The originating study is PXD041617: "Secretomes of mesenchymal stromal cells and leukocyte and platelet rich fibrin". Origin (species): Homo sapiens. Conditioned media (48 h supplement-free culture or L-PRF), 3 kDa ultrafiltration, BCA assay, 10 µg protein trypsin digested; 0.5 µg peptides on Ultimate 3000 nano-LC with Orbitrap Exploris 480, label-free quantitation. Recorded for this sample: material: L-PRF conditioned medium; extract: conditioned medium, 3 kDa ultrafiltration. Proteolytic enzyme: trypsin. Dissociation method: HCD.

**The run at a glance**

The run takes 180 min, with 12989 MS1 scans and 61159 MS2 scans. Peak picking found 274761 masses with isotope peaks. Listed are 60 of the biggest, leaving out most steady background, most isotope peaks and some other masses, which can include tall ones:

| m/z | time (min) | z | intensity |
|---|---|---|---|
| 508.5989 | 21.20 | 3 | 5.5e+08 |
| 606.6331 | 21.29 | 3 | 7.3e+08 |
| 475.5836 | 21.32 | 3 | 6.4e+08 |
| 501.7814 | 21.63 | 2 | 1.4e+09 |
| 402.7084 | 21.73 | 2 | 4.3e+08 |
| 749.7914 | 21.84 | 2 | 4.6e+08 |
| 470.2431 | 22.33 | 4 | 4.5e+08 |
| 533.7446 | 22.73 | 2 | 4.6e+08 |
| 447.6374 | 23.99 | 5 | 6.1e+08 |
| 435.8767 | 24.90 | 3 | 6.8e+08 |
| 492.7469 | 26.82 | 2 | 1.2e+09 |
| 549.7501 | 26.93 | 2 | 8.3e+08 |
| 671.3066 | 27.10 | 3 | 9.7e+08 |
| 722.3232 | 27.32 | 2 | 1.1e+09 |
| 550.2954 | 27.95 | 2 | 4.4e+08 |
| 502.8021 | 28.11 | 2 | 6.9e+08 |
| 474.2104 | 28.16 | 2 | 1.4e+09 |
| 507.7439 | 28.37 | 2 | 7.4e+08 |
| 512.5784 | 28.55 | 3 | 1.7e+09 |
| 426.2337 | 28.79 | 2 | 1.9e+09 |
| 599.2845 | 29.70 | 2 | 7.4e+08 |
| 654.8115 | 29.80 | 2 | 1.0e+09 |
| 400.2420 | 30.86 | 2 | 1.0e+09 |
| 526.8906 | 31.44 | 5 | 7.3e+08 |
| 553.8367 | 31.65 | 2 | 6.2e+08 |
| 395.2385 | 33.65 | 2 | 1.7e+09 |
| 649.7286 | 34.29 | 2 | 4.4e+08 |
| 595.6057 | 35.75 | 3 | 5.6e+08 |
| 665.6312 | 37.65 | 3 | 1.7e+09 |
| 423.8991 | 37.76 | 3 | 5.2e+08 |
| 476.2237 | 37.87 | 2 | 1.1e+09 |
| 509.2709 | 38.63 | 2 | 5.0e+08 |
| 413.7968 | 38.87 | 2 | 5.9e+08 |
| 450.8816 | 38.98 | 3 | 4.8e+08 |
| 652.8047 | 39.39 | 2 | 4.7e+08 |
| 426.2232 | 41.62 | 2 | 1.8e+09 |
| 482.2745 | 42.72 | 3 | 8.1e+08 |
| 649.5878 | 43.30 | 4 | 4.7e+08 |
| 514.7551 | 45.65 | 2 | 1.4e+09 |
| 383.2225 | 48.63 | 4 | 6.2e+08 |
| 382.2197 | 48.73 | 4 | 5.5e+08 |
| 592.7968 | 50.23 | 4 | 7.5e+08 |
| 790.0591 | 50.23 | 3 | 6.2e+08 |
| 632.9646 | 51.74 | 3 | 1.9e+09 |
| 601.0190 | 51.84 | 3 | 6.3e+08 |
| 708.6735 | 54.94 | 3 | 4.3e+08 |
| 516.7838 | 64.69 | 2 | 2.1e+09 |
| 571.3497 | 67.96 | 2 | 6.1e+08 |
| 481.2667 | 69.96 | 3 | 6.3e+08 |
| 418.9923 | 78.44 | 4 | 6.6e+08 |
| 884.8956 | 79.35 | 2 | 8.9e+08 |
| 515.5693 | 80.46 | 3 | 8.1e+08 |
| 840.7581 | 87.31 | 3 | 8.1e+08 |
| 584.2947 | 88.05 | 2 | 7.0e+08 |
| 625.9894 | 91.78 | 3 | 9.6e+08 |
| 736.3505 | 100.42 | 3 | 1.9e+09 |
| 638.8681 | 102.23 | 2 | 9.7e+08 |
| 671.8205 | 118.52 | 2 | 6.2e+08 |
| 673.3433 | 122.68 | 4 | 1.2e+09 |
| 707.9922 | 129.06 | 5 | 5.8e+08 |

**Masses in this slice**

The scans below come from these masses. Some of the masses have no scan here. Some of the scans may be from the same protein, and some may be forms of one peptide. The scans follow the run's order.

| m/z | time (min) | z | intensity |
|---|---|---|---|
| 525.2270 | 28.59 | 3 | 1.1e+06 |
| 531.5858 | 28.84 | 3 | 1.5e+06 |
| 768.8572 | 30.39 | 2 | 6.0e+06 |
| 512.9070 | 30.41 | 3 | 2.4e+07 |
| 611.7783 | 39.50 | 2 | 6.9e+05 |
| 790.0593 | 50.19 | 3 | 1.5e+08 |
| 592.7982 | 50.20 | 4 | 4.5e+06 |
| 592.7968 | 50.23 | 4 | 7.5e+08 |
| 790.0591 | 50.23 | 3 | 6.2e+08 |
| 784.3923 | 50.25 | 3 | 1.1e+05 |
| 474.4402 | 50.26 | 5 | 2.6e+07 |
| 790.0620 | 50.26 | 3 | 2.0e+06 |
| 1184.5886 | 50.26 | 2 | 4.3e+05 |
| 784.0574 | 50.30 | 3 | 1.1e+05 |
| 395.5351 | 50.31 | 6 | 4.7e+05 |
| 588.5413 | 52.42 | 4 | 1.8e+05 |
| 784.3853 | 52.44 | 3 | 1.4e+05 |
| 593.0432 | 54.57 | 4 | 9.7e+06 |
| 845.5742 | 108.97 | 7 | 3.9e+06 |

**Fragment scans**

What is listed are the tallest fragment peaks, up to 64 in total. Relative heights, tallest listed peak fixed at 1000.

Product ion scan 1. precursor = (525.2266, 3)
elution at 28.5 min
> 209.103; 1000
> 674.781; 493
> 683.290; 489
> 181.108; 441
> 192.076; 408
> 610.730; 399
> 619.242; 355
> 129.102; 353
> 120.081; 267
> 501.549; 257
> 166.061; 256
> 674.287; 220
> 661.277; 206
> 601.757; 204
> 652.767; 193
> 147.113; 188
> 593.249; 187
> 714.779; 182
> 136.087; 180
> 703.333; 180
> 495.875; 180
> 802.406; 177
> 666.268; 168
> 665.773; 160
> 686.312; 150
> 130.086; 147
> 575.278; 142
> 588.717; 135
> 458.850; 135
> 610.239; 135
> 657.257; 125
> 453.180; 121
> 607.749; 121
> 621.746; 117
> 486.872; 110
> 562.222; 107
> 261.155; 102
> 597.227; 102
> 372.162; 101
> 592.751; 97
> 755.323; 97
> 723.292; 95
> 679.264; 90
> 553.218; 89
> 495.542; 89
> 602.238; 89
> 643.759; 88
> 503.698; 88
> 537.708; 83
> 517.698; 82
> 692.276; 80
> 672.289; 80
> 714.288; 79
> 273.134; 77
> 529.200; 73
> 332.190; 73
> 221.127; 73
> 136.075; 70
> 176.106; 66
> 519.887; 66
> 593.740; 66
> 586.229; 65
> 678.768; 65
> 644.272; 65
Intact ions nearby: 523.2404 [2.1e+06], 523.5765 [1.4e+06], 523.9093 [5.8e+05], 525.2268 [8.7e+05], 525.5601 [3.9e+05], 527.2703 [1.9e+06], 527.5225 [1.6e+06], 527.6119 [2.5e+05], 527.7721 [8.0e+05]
Assigned peaks: none made
Match: unknown

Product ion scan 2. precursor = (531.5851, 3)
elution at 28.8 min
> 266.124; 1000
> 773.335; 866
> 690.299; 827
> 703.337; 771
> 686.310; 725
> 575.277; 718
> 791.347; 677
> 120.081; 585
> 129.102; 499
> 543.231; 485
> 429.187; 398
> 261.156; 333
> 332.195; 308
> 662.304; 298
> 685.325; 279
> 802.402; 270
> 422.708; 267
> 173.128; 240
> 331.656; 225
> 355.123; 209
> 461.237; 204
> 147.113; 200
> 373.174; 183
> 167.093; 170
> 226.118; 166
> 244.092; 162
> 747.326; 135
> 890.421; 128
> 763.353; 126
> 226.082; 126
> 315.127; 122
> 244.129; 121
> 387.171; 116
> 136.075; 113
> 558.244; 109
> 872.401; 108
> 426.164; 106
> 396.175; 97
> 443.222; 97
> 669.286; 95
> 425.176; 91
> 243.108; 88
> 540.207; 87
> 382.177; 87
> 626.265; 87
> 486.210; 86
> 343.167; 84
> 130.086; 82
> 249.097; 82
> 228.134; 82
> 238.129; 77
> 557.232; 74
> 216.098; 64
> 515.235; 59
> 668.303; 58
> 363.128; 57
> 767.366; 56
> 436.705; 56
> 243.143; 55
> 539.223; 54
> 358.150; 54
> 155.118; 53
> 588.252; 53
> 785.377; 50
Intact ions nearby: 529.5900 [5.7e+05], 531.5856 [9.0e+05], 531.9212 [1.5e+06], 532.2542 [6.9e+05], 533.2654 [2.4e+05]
Assigned peaks: 147.113 -> y1, 261.156 -> y2, 332.195 -> y3, 461.237 -> y4, 575.277 -> y5, 703.337 -> y6, 802.402 -> y7, 266.124 -> b2, 429.187 -> b3, 486.210 -> b4, 543.231 -> b5, 690.299 -> b6, 791.347 -> b7, 396.175 -> b7++, 890.421 -> b8, 129.102 -> y1-H2O, 130.086 -> y1-NH3, 243.143 -> y2-H2O, 244.129 -> y2-NH3, 443.222 -> y4-H2O, 685.325 -> y6-H2O, 686.310 -> y6-NH3, 343.167 -> y6-H2O++, 785.377 -> y7-NH3, 773.335 -> b7-H2O, 387.171 -> b7-H2O++, 872.401 -> b8-H2O, 436.705 -> b8-H2O++, 238.129 -> a2, 515.235 -> a5, 662.304 -> a6, 763.353 -> a7, 216.098 -> int. NE-CO, 226.082 -> int. NE-H2O, 228.134 -> int. VQ, 243.108 -> int. QN, 244.092 -> int. NE, 315.127 -> int. NEA, 358.150 -> int. HYG, 120.081 -> Imm-F, 136.075 -> Imm-Y
Match: [Carbamidomethyl]-AHYGGFTVQNEANK
Confidence in the match: 50%
Runners-up: AH[Carbamidomethyl]YGGFTVQNEANK (25%)
Too few site-determining ions to place the modification firmly.
From: Fibrinogen beta chain (FGB, P02675), if the peptide is right

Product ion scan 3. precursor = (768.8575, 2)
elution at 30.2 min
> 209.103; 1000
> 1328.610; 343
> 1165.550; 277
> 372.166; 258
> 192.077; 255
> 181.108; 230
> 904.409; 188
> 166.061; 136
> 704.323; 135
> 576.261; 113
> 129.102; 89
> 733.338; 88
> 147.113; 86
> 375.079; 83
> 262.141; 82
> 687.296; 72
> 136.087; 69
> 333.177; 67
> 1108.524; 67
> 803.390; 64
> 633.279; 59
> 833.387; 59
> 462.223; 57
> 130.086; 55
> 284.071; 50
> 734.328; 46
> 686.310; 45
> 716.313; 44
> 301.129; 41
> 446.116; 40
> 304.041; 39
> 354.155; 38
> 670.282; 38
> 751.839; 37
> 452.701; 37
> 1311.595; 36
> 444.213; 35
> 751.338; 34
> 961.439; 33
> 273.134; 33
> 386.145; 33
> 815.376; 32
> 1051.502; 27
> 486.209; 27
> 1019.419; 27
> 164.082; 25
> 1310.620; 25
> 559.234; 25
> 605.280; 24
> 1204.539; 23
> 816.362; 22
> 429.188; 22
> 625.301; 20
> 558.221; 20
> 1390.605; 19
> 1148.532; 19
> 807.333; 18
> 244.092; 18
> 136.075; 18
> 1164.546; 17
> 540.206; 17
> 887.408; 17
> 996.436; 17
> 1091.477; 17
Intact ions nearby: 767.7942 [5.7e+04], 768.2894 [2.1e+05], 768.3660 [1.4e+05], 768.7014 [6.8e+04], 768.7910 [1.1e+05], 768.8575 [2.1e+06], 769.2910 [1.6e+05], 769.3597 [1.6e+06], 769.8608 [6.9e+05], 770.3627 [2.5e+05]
Assigned peaks: 147.113 -> y1, 262.141 -> y2, 333.177 -> y3, 462.223 -> y4, 576.261 -> y5, 704.323 -> y6, 803.390 -> y7, 1051.502 -> y9, 1108.524 -> y10, 1165.550 -> y11, 1328.610 -> y12, 733.338 -> y13++, 209.103 -> b2, 372.166 -> b3, 429.188 -> b4, 486.209 -> b5, 633.279 -> b6, 734.328 -> b7, 833.387 -> b8, 1204.539 -> b11, 1390.605 -> b13, 129.102 -> y1-H2O, 130.086 -> y1-NH3, 444.213 -> y4-H2O, 559.234 -> y5-NH3, 686.310 -> y6-H2O, 687.296 -> y6-NH3, 887.408 -> y8-NH3, 1148.532 -> y11-NH3, 1311.595 -> y12-NH3, 354.155 -> b3-H2O, 716.313 -> b7-H2O, 815.376 -> b8-H2O, 181.108 -> a2, 605.280 -> a6, 244.092 -> int. NE, 273.134 -> int. HY-CO, 301.129 -> int. HY, 136.075 -> Imm-Y
Match: AHYGGFTVQNEAN[Deamidated]K
Confidence in the match: 99%
From: Fibrinogen beta chain (FGB, P02675)

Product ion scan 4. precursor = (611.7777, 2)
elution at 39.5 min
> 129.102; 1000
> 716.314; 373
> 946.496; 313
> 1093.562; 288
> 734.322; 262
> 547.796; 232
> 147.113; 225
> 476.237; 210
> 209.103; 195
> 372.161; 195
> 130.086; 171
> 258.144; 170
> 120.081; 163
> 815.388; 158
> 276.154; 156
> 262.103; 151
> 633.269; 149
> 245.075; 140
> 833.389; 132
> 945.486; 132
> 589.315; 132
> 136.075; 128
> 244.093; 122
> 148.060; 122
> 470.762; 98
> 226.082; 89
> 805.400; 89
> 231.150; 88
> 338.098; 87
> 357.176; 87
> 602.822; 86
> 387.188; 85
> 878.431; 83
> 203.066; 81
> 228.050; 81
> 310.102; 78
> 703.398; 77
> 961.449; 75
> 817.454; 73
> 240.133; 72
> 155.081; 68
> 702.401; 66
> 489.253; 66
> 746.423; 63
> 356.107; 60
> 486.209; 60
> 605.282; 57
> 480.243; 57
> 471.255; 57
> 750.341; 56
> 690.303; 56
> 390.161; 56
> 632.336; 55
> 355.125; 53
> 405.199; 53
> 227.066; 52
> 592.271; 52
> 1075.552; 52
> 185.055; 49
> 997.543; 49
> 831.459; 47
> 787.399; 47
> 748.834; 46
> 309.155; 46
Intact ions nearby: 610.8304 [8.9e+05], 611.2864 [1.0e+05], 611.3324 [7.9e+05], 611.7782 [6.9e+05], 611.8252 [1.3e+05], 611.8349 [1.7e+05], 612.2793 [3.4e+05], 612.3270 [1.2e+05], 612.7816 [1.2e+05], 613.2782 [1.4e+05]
Against scan 3, the neutral mass is about 314.16 Da lighter. Shared peaks include scan 3's b2, b3, b5, b6, b7 and b8. Moved by the same mass: scan 3's y4 to 148.060 (y1 here), y5 to 262.103 (y2 here), y6 to 390.161 (y3 here).
Assigned peaks: 148.060 -> y1, 262.103 -> y2, 390.161 -> y3, 209.103 -> b2, 372.161 -> b3, 486.209 -> b5, 633.269 -> b6, 734.322 -> b7, 833.389 -> b8, 961.449 -> b9, 244.093 -> y2-H2O, 245.075 -> y2-NH3, 716.314 -> b7-H2O, 815.388 -> b8-H2O, 605.282 -> a6, 805.400 -> a8, 120.081 -> Imm-F, 136.075 -> Imm-Y
Match: AHYGGFTVQNE
Confidence in the match: 99%
From: Fibrinogen beta chain (FGB, P02675)

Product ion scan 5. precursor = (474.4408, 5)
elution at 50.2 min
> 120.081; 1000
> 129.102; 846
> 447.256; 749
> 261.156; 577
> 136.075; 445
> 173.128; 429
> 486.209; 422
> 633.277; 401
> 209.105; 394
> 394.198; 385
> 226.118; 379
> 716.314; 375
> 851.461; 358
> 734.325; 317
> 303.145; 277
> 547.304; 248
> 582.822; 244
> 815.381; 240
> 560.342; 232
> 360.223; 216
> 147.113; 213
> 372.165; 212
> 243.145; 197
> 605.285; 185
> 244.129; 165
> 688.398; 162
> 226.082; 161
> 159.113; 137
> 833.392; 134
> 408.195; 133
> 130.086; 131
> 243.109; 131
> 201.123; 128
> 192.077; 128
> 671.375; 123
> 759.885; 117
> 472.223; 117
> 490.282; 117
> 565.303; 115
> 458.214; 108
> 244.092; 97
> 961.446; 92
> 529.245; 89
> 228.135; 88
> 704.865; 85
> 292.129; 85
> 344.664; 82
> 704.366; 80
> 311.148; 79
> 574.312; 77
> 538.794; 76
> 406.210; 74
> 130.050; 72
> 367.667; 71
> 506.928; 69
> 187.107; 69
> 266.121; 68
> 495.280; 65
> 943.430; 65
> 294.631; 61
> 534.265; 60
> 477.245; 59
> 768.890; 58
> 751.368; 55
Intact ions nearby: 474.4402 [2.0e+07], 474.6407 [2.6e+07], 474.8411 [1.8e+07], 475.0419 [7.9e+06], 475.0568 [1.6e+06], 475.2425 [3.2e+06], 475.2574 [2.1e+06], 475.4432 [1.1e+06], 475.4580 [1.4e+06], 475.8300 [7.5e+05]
Against scan 4, this peptide measures about 1145.63 Da heavier. Shared peaks include scan 4's b2, b3, b5, b6, b7, b8 and b9.
Assigned peaks: 147.113 -> y1, 261.156 -> y2, 360.223 -> y3, 447.256 -> y4, 560.342 -> y5, 688.398 -> y6, 851.461 -> y7, 490.282 -> y8++, 547.304 -> y9++, 582.822 -> y10++, 704.366 -> y12++, 209.105 -> b2, 372.165 -> b3, 486.209 -> b5, 633.277 -> b6, 734.325 -> b7, 367.667 -> b7++, 833.392 -> b8, 961.446 -> b9, 129.102 -> y1-H2O, 130.086 -> y1-NH3, 243.145 -> y2-H2O, 244.129 -> y2-NH3, 671.375 -> y6-NH3, 538.794 -> y9-NH3++, 574.312 -> y10-NH3++, 759.885 -> y13-NH3++, 716.314 -> b7-H2O, 815.381 -> b8-H2O, 408.195 -> b8-H2O++, 472.223 -> b9-H2O++, 529.245 -> b10-H2O++, 458.214 -> a5, 605.285 -> a6, 159.113 -> int. SV-CO, 173.128 -> int. TV-CO, 187.107 -> int. SV, 201.123 -> int. TV, 226.082 -> int. NE-H2O, 228.135 -> int. VQ, 243.109 -> int. QN, 244.092 -> int. NE, 292.129 -> int. YQ, 406.210 -> int. NKY, 477.245 -> int. ANKY, 534.265 -> int. NKYQ, 120.081 -> Imm-F, 136.075 -> Imm-Y, 704.865 -> y12++ M+1
Match: AHYGGFTVQNEANKYQISVNK
Confidence in the match: 99%
From: Fibrinogen beta chain (FGB, P02675)

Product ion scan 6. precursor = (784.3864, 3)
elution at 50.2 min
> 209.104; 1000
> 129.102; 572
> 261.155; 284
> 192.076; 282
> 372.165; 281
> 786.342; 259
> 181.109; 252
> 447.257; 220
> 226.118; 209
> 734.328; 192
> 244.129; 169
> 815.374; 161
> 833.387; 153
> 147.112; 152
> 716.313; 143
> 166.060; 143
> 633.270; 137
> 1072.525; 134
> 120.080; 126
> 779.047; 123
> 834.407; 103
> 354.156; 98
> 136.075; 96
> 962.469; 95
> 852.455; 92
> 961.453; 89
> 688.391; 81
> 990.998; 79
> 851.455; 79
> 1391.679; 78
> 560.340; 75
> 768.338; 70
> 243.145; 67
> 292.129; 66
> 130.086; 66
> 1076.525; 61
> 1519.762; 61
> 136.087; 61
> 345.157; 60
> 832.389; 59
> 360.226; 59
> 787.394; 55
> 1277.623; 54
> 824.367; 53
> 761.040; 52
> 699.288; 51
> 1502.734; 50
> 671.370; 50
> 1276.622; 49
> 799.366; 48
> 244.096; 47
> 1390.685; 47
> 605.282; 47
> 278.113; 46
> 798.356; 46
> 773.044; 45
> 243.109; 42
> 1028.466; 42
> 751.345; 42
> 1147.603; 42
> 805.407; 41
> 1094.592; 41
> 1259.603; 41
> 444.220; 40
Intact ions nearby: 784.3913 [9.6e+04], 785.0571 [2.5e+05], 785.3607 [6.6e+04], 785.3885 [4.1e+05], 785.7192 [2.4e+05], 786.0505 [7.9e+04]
Compared with scan 5, this peptide measures about 17.03 Da lighter. Recurring here: that scan's b9, y1, y2, y3, y4, y5, y6 and y7.
Assigned peaks: 147.112 -> y1, 261.155 -> y2, 360.226 -> y3, 447.257 -> y4, 560.340 -> y5, 688.391 -> y6, 851.455 -> y7, 1147.603 -> y10, 1390.685 -> y12, 209.104 -> b2, 372.165 -> b3, 633.270 -> b6, 734.328 -> b7, 833.387 -> b8, 961.453 -> b9, 832.389 -> b15++, 129.102 -> y1-H2O, 130.086 -> y1-NH3, 243.145 -> y2-H2O, 244.129 -> y2-NH3, 671.370 -> y6-NH3, 1259.603 -> y11-NH3, 354.156 -> b3-H2O, 716.313 -> b7-H2O, 815.374 -> b8-H2O, 181.109 -> a2, 605.282 -> a6, 226.118 -> int. N[Ammonia-loss]K, 243.109 -> int. QN, 278.113 -> int. YGG, 292.129 -> int. YQ, 120.080 -> Imm-F, 136.075 -> Imm-Y, 1391.679 -> y12 M+1
Match: AHYGGFTVQNEAN[Ammonia-loss]KYQISVNK
Confidence in the match: 55%
Runners-up: AHYGGFTVQN[Ammonia-loss]EANKYQISVNK (10%)
Too few site-determining ions to place the modification firmly.
From: Fibrinogen beta chain (FGB, P02675), if the peptide is right

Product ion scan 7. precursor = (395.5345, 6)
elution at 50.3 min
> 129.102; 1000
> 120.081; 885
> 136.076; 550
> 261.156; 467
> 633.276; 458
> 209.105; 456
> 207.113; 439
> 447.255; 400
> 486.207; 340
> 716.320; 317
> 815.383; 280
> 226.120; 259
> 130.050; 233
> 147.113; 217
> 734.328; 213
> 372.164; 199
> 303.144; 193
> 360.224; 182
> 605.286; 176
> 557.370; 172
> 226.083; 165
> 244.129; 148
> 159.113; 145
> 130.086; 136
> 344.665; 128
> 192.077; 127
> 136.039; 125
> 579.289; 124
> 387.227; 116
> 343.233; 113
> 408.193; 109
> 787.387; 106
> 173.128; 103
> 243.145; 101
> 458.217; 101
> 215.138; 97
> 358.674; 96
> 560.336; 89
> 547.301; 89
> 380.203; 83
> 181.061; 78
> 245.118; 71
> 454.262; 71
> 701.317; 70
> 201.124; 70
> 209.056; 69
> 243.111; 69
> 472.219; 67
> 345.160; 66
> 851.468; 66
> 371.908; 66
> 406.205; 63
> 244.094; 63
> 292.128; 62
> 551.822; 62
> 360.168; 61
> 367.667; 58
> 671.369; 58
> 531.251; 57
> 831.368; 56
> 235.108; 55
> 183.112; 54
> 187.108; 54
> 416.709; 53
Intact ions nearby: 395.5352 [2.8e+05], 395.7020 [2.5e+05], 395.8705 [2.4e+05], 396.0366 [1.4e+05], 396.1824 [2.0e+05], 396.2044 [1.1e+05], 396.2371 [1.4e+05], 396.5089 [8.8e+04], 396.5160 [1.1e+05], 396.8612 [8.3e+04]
The same neutral mass as scan 5, at another charge and at about the same time. Shared peaks include that scan's b7++, y1, y2, y3, y4, y5, y7 and y9++.
Assigned peaks: 147.113 -> y1, 261.156 -> y2, 360.224 -> y3, 447.255 -> y4, 560.336 -> y5, 851.468 -> y7, 547.301 -> y9++, 209.105 -> b2, 372.164 -> b3, 486.207 -> b5, 633.276 -> b6, 734.328 -> b7, 367.667 -> b7++, 129.102 -> y1-H2O, 130.086 -> y1-NH3, 243.145 -> y2-H2O, 244.129 -> y2-NH3, 671.369 -> y6-NH3, 716.320 -> b7-H2O, 815.383 -> b8-H2O, 408.193 -> b8-H2O++, 472.219 -> b9-H2O++, 458.217 -> a5, 605.286 -> a6, 159.113 -> int. SV-CO, 173.128 -> int. TV-CO, 183.112 -> int. TV-H2O, 187.108 -> int. SV, 201.124 -> int. TV, 226.083 -> int. NE-H2O, 244.094 -> int. NE, 292.128 -> int. YQ, 406.205 -> int. NKY, 120.081 -> Imm-F, 136.076 -> Imm-Y
Match: AHYGGFTVQNEANKYQISVNK
Confidence in the match: 99%
From: Fibrinogen beta chain (FGB, P02675)

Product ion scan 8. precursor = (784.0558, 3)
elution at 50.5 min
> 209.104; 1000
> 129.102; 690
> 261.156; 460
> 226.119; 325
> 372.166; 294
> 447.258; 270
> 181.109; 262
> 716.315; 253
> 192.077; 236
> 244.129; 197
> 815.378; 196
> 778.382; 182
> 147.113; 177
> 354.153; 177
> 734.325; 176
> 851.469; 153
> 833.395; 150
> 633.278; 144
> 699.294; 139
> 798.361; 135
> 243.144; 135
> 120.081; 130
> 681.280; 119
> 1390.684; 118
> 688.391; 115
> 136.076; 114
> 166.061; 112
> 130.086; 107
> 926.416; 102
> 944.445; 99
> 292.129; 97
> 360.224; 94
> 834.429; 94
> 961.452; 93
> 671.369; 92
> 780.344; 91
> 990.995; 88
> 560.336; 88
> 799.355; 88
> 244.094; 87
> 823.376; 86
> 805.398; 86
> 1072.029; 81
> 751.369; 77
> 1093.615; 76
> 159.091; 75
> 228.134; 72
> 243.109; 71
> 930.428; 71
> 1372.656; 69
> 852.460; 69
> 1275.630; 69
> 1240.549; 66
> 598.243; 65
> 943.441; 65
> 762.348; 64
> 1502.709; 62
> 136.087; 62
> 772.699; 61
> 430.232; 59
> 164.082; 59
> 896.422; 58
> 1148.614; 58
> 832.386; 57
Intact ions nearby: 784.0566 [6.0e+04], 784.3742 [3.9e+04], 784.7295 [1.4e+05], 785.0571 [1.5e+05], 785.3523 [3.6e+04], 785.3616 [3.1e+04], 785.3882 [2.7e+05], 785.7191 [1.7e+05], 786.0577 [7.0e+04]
Assigned peaks: none made
Match: unidentified

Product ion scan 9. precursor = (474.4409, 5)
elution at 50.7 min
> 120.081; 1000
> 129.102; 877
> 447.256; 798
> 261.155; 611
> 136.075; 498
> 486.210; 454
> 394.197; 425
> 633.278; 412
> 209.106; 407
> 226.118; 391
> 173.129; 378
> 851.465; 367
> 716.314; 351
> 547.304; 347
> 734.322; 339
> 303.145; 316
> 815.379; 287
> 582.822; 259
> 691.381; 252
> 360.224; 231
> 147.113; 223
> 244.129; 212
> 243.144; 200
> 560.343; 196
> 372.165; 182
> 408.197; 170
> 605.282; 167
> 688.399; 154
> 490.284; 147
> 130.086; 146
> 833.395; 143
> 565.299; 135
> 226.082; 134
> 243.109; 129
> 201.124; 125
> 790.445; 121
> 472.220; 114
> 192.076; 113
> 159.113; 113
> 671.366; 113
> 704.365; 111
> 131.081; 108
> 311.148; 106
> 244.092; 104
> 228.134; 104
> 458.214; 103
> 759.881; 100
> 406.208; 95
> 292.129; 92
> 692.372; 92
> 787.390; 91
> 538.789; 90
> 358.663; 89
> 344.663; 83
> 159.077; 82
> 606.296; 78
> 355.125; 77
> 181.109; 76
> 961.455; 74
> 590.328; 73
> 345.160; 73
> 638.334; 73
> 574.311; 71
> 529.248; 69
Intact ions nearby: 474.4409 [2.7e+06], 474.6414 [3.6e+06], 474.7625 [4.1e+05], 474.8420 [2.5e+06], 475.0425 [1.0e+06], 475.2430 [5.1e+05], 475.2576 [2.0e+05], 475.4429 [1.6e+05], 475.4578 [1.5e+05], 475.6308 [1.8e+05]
Same precursor as scan 5. Recurring here: that scan's y4, y5, y6, y7, y8++, y9++, y10++ and y12++.
Assigned peaks: 147.113 -> y1, 261.155 -> y2, 131.081 -> y2++, 360.224 -> y3, 447.256 -> y4, 560.343 -> y5, 688.399 -> y6, 851.465 -> y7, 490.284 -> y8++, 547.304 -> y9++, 582.822 -> y10++, 704.365 -> y12++, 209.106 -> b2, 372.165 -> b3, 486.210 -> b5, 633.278 -> b6, 734.322 -> b7, 833.395 -> b8, 961.455 -> b9, 129.102 -> y1-H2O, 130.086 -> y1-NH3, 243.144 -> y2-H2O, 244.129 -> y2-NH3, 671.366 -> y6-NH3, 538.789 -> y9-NH3++, 574.311 -> y10-NH3++, 638.334 -> y11-H2O++, 759.881 -> y13-NH3++, 716.314 -> b7-H2O, 358.663 -> b7-H2O++, 815.379 -> b8-H2O, 408.197 -> b8-H2O++, 472.220 -> b9-H2O++, 529.248 -> b10-H2O++, 181.109 -> a2, 458.214 -> a5, 605.282 -> a6, 173.129 -> int. TV-CO, 201.124 -> int. TV, 226.082 -> int. NE-H2O, 228.134 -> int. VQ, 243.109 -> int. QN, 244.092 -> int. NE, 292.129 -> int. YQ, 406.208 -> int. NKY, 120.081 -> Imm-F, 136.075 -> Imm-Y
Match: AHYGGFTVQNEANKYQISVNK
Confidence in the match: 99%
From: Fibrinogen beta chain (FGB, P02675)

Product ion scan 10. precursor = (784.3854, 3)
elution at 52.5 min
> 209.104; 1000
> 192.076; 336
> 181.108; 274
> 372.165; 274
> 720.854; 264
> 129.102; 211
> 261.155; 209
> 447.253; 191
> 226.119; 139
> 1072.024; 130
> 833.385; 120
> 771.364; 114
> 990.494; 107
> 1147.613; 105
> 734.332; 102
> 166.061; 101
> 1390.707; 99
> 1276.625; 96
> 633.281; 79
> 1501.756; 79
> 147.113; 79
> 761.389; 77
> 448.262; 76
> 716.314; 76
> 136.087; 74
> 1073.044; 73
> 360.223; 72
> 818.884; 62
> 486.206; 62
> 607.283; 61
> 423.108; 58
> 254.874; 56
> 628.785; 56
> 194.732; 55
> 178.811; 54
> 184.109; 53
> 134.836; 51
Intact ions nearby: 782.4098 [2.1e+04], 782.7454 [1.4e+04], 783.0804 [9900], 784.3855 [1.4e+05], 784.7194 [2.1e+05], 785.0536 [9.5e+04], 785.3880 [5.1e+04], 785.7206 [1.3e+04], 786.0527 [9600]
Assigned peaks: 147.113 -> y1, 261.155 -> y2, 360.223 -> y3, 447.253 -> y4, 1147.613 -> y10, 1390.707 -> y12, 990.494 -> y18++, 1072.024 -> y19++, 209.104 -> b2, 372.165 -> b3, 486.206 -> b5, 633.281 -> b6, 734.332 -> b7, 833.385 -> b8, 129.102 -> y1-H2O, 1501.756 -> y13-NH3, 716.314 -> b7-H2O, 181.108 -> a2, 226.119 -> int. N[Ammonia-loss]K
Match: AHYGGFTVQNEAN[Ammonia-loss]KYQISVNK
Confidence in the match: 40%
Runners-up: AHYGGFTVQNEANKYQ[Ammonia-loss]ISVNK (20%); AHYGGFTVQN[Ammonia-loss]EANKYQISVNK (5%)
Too few site-determining ions to place the modification firmly.
From: Fibrinogen beta chain (FGB, P02675), if the peptide is right

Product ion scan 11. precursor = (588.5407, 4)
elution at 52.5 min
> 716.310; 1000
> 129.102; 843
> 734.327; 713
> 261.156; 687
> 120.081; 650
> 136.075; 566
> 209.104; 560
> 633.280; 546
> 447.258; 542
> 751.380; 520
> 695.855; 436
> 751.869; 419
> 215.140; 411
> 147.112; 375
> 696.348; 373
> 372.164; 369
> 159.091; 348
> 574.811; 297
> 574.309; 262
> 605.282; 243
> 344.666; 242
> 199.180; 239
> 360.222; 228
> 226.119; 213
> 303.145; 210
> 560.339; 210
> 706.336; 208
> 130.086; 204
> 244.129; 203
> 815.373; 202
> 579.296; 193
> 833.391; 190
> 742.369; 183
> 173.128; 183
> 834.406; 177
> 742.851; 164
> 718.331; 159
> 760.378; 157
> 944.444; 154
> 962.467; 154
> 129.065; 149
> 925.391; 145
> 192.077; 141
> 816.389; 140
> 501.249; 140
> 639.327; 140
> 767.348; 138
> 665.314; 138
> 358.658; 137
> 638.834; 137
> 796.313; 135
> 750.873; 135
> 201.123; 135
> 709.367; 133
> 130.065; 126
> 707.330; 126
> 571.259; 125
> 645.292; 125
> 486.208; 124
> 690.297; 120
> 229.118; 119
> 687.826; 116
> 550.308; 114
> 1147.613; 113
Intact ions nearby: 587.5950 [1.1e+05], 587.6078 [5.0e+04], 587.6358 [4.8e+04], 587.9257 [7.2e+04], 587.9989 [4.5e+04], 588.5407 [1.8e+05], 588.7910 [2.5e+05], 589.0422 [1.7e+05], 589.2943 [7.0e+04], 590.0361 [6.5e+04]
Assigned peaks: 147.112 -> y1, 261.156 -> y2, 360.222 -> y3, 447.258 -> y4, 560.339 -> y5, 1147.613 -> y10, 574.309 -> y10++, 638.834 -> y11++, 695.855 -> y12++, 209.104 -> b2, 372.164 -> b3, 486.208 -> b5, 633.280 -> b6, 734.327 -> b7, 833.391 -> b8, 129.102 -> y1-H2O, 130.086 -> y1-NH3, 244.129 -> y2-NH3, 750.873 -> y13-H2O++, 751.380 -> y13-NH3++, 716.310 -> b7-H2O, 358.658 -> b7-H2O++, 815.373 -> b8-H2O, 944.444 -> b9-NH3, 605.282 -> a6, 706.336 -> a7, 173.128 -> int. TV-CO, 201.123 -> int. TV, 226.119 -> int. N[Ammonia-loss]K, 120.081 -> Imm-F, 136.075 -> Imm-Y, 574.811 -> y10++ M+1
Match: AHYGGFTVQNEAN[Ammonia-loss]KYQISVNK
Confidence in the match: 45%
Runners-up: AHYGGFTVQNEANKYQ[Ammonia-loss]ISVNK (25%)
Too few site-determining ions to place the modification firmly.
From: Fibrinogen beta chain (FGB, P02675), if the peptide is right

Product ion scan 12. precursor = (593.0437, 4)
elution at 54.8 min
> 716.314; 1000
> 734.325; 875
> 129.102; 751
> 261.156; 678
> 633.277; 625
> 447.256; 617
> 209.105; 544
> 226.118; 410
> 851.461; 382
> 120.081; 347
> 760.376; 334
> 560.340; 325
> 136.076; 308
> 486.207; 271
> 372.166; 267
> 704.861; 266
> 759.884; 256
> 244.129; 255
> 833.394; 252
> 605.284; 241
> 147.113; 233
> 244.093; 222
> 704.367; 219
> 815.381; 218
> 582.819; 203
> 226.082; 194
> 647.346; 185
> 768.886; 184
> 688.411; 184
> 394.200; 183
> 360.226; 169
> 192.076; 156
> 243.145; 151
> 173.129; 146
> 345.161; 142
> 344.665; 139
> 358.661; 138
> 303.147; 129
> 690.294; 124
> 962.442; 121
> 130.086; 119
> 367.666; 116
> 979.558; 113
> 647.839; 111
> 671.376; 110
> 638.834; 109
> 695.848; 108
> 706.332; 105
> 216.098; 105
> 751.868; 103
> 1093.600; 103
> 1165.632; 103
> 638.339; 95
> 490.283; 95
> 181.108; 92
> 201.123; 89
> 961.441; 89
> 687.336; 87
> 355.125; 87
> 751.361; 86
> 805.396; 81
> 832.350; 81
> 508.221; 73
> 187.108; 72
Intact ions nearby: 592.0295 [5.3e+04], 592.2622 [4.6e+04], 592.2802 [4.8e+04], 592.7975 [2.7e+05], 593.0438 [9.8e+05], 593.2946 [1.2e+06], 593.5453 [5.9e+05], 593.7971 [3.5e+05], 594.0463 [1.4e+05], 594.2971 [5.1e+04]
Relative to scan 9, the neutral mass is about 0.98 Da heavier. Shared peaks include scan 9's y1, y2, y3, y4, y5, y7, y8++ and y10++. Shifted by that mass, divided by the ion's charge: scan 9's y12++ to 704.861.
Assigned peaks: 147.113 -> y1, 261.156 -> y2, 360.226 -> y3, 447.256 -> y4, 560.340 -> y5, 851.461 -> y7, 979.558 -> y8, 490.283 -> y8++, 1093.600 -> y9, 582.819 -> y10++, 647.346 -> y11++, 704.861 -> y12++, 768.886 -> y13++, 209.105 -> b2, 372.166 -> b3, 486.207 -> b5, 633.277 -> b6, 734.325 -> b7, 367.666 -> b7++, 833.394 -> b8, 129.102 -> y1-H2O, 130.086 -> y1-NH3, 243.145 -> y2-H2O, 244.129 -> y2-NH3, 671.376 -> y6-NH3, 638.339 -> y11-H2O++, 638.834 -> y11-NH3++, 695.848 -> y12-H2O++, 759.884 -> y13-H2O++, 760.376 -> y13-NH3++, 716.314 -> b7-H2O, 358.661 -> b7-H2O++, 815.381 -> b8-H2O, 181.108 -> a2, 605.284 -> a6, 706.332 -> a7, 805.396 -> a8, 173.129 -> int. TV-CO, 187.108 -> int. SV, 201.123 -> int. TV, 216.098 -> int. QN[Deamidated]-CO, 244.093 -> int. QN[Deamidated], 120.081 -> Imm-F, 136.076 -> Imm-Y
Match: AHYGGFTVQN[Deamidated]EANKYQISVNK
Confidence in the match: 55%
Runners-up: AHYGGFTVQ[Deamidated]NEANKYQISVNK (40%)
Too few site-determining ions to place the modification firmly.
From: Fibrinogen beta chain (FGB, P02675)

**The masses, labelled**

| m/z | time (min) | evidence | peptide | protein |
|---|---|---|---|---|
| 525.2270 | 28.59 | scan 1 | unlabelled | - |
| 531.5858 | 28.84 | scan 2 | [Carbamidomethyl]-AHYGGFTVQNEANK (uncertain) | FGB, if the peptide is right |
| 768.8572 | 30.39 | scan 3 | AHYGGFTVQNEAN[Deamidated]K | FGB |
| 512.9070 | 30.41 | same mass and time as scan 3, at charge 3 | AHYGGFTVQNEAN[Deamidated]K | FGB |
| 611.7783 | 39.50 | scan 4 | AHYGGFTVQNE | FGB |
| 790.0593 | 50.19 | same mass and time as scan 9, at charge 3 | AHYGGFTVQNEANKYQISVNK | FGB |
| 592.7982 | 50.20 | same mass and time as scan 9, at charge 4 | AHYGGFTVQNEANKYQISVNK | FGB |
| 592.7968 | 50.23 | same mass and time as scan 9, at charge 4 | AHYGGFTVQNEANKYQISVNK | FGB |
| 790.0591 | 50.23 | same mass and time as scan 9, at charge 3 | AHYGGFTVQNEANKYQISVNK | FGB |
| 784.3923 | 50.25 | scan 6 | AHYGGFTVQNEAN[Ammonia-loss]KYQISVNK (uncertain) | FGB, if the peptide is right |
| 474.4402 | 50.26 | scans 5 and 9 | AHYGGFTVQNEANKYQISVNK | FGB |
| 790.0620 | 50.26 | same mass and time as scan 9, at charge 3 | AHYGGFTVQNEANKYQISVNK | FGB |
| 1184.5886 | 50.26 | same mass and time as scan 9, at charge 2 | AHYGGFTVQNEANKYQISVNK | FGB |
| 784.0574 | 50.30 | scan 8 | unlabelled | - |
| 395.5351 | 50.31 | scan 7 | AHYGGFTVQNEANKYQISVNK | FGB |
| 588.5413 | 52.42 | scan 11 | AHYGGFTVQNEAN[Ammonia-loss]KYQISVNK (only a guess) | FGB, if the peptide is right |
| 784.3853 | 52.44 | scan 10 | AHYGGFTVQNEAN[Ammonia-loss]KYQISVNK (only a guess) | FGB, if the peptide is right |
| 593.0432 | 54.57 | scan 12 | AHYGGFTVQN[Deamidated]EANKYQISVNK (site uncertain) | FGB |
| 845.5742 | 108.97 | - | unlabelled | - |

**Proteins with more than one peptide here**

- Scans 3, 4, 5, 7, 9 and 12: 3 peptides of Fibrinogen beta chain (FGB, P02675). These scans cover residues 354-374 of its 491 residues. Scans 2, 6, 10 and 11 may belong here too.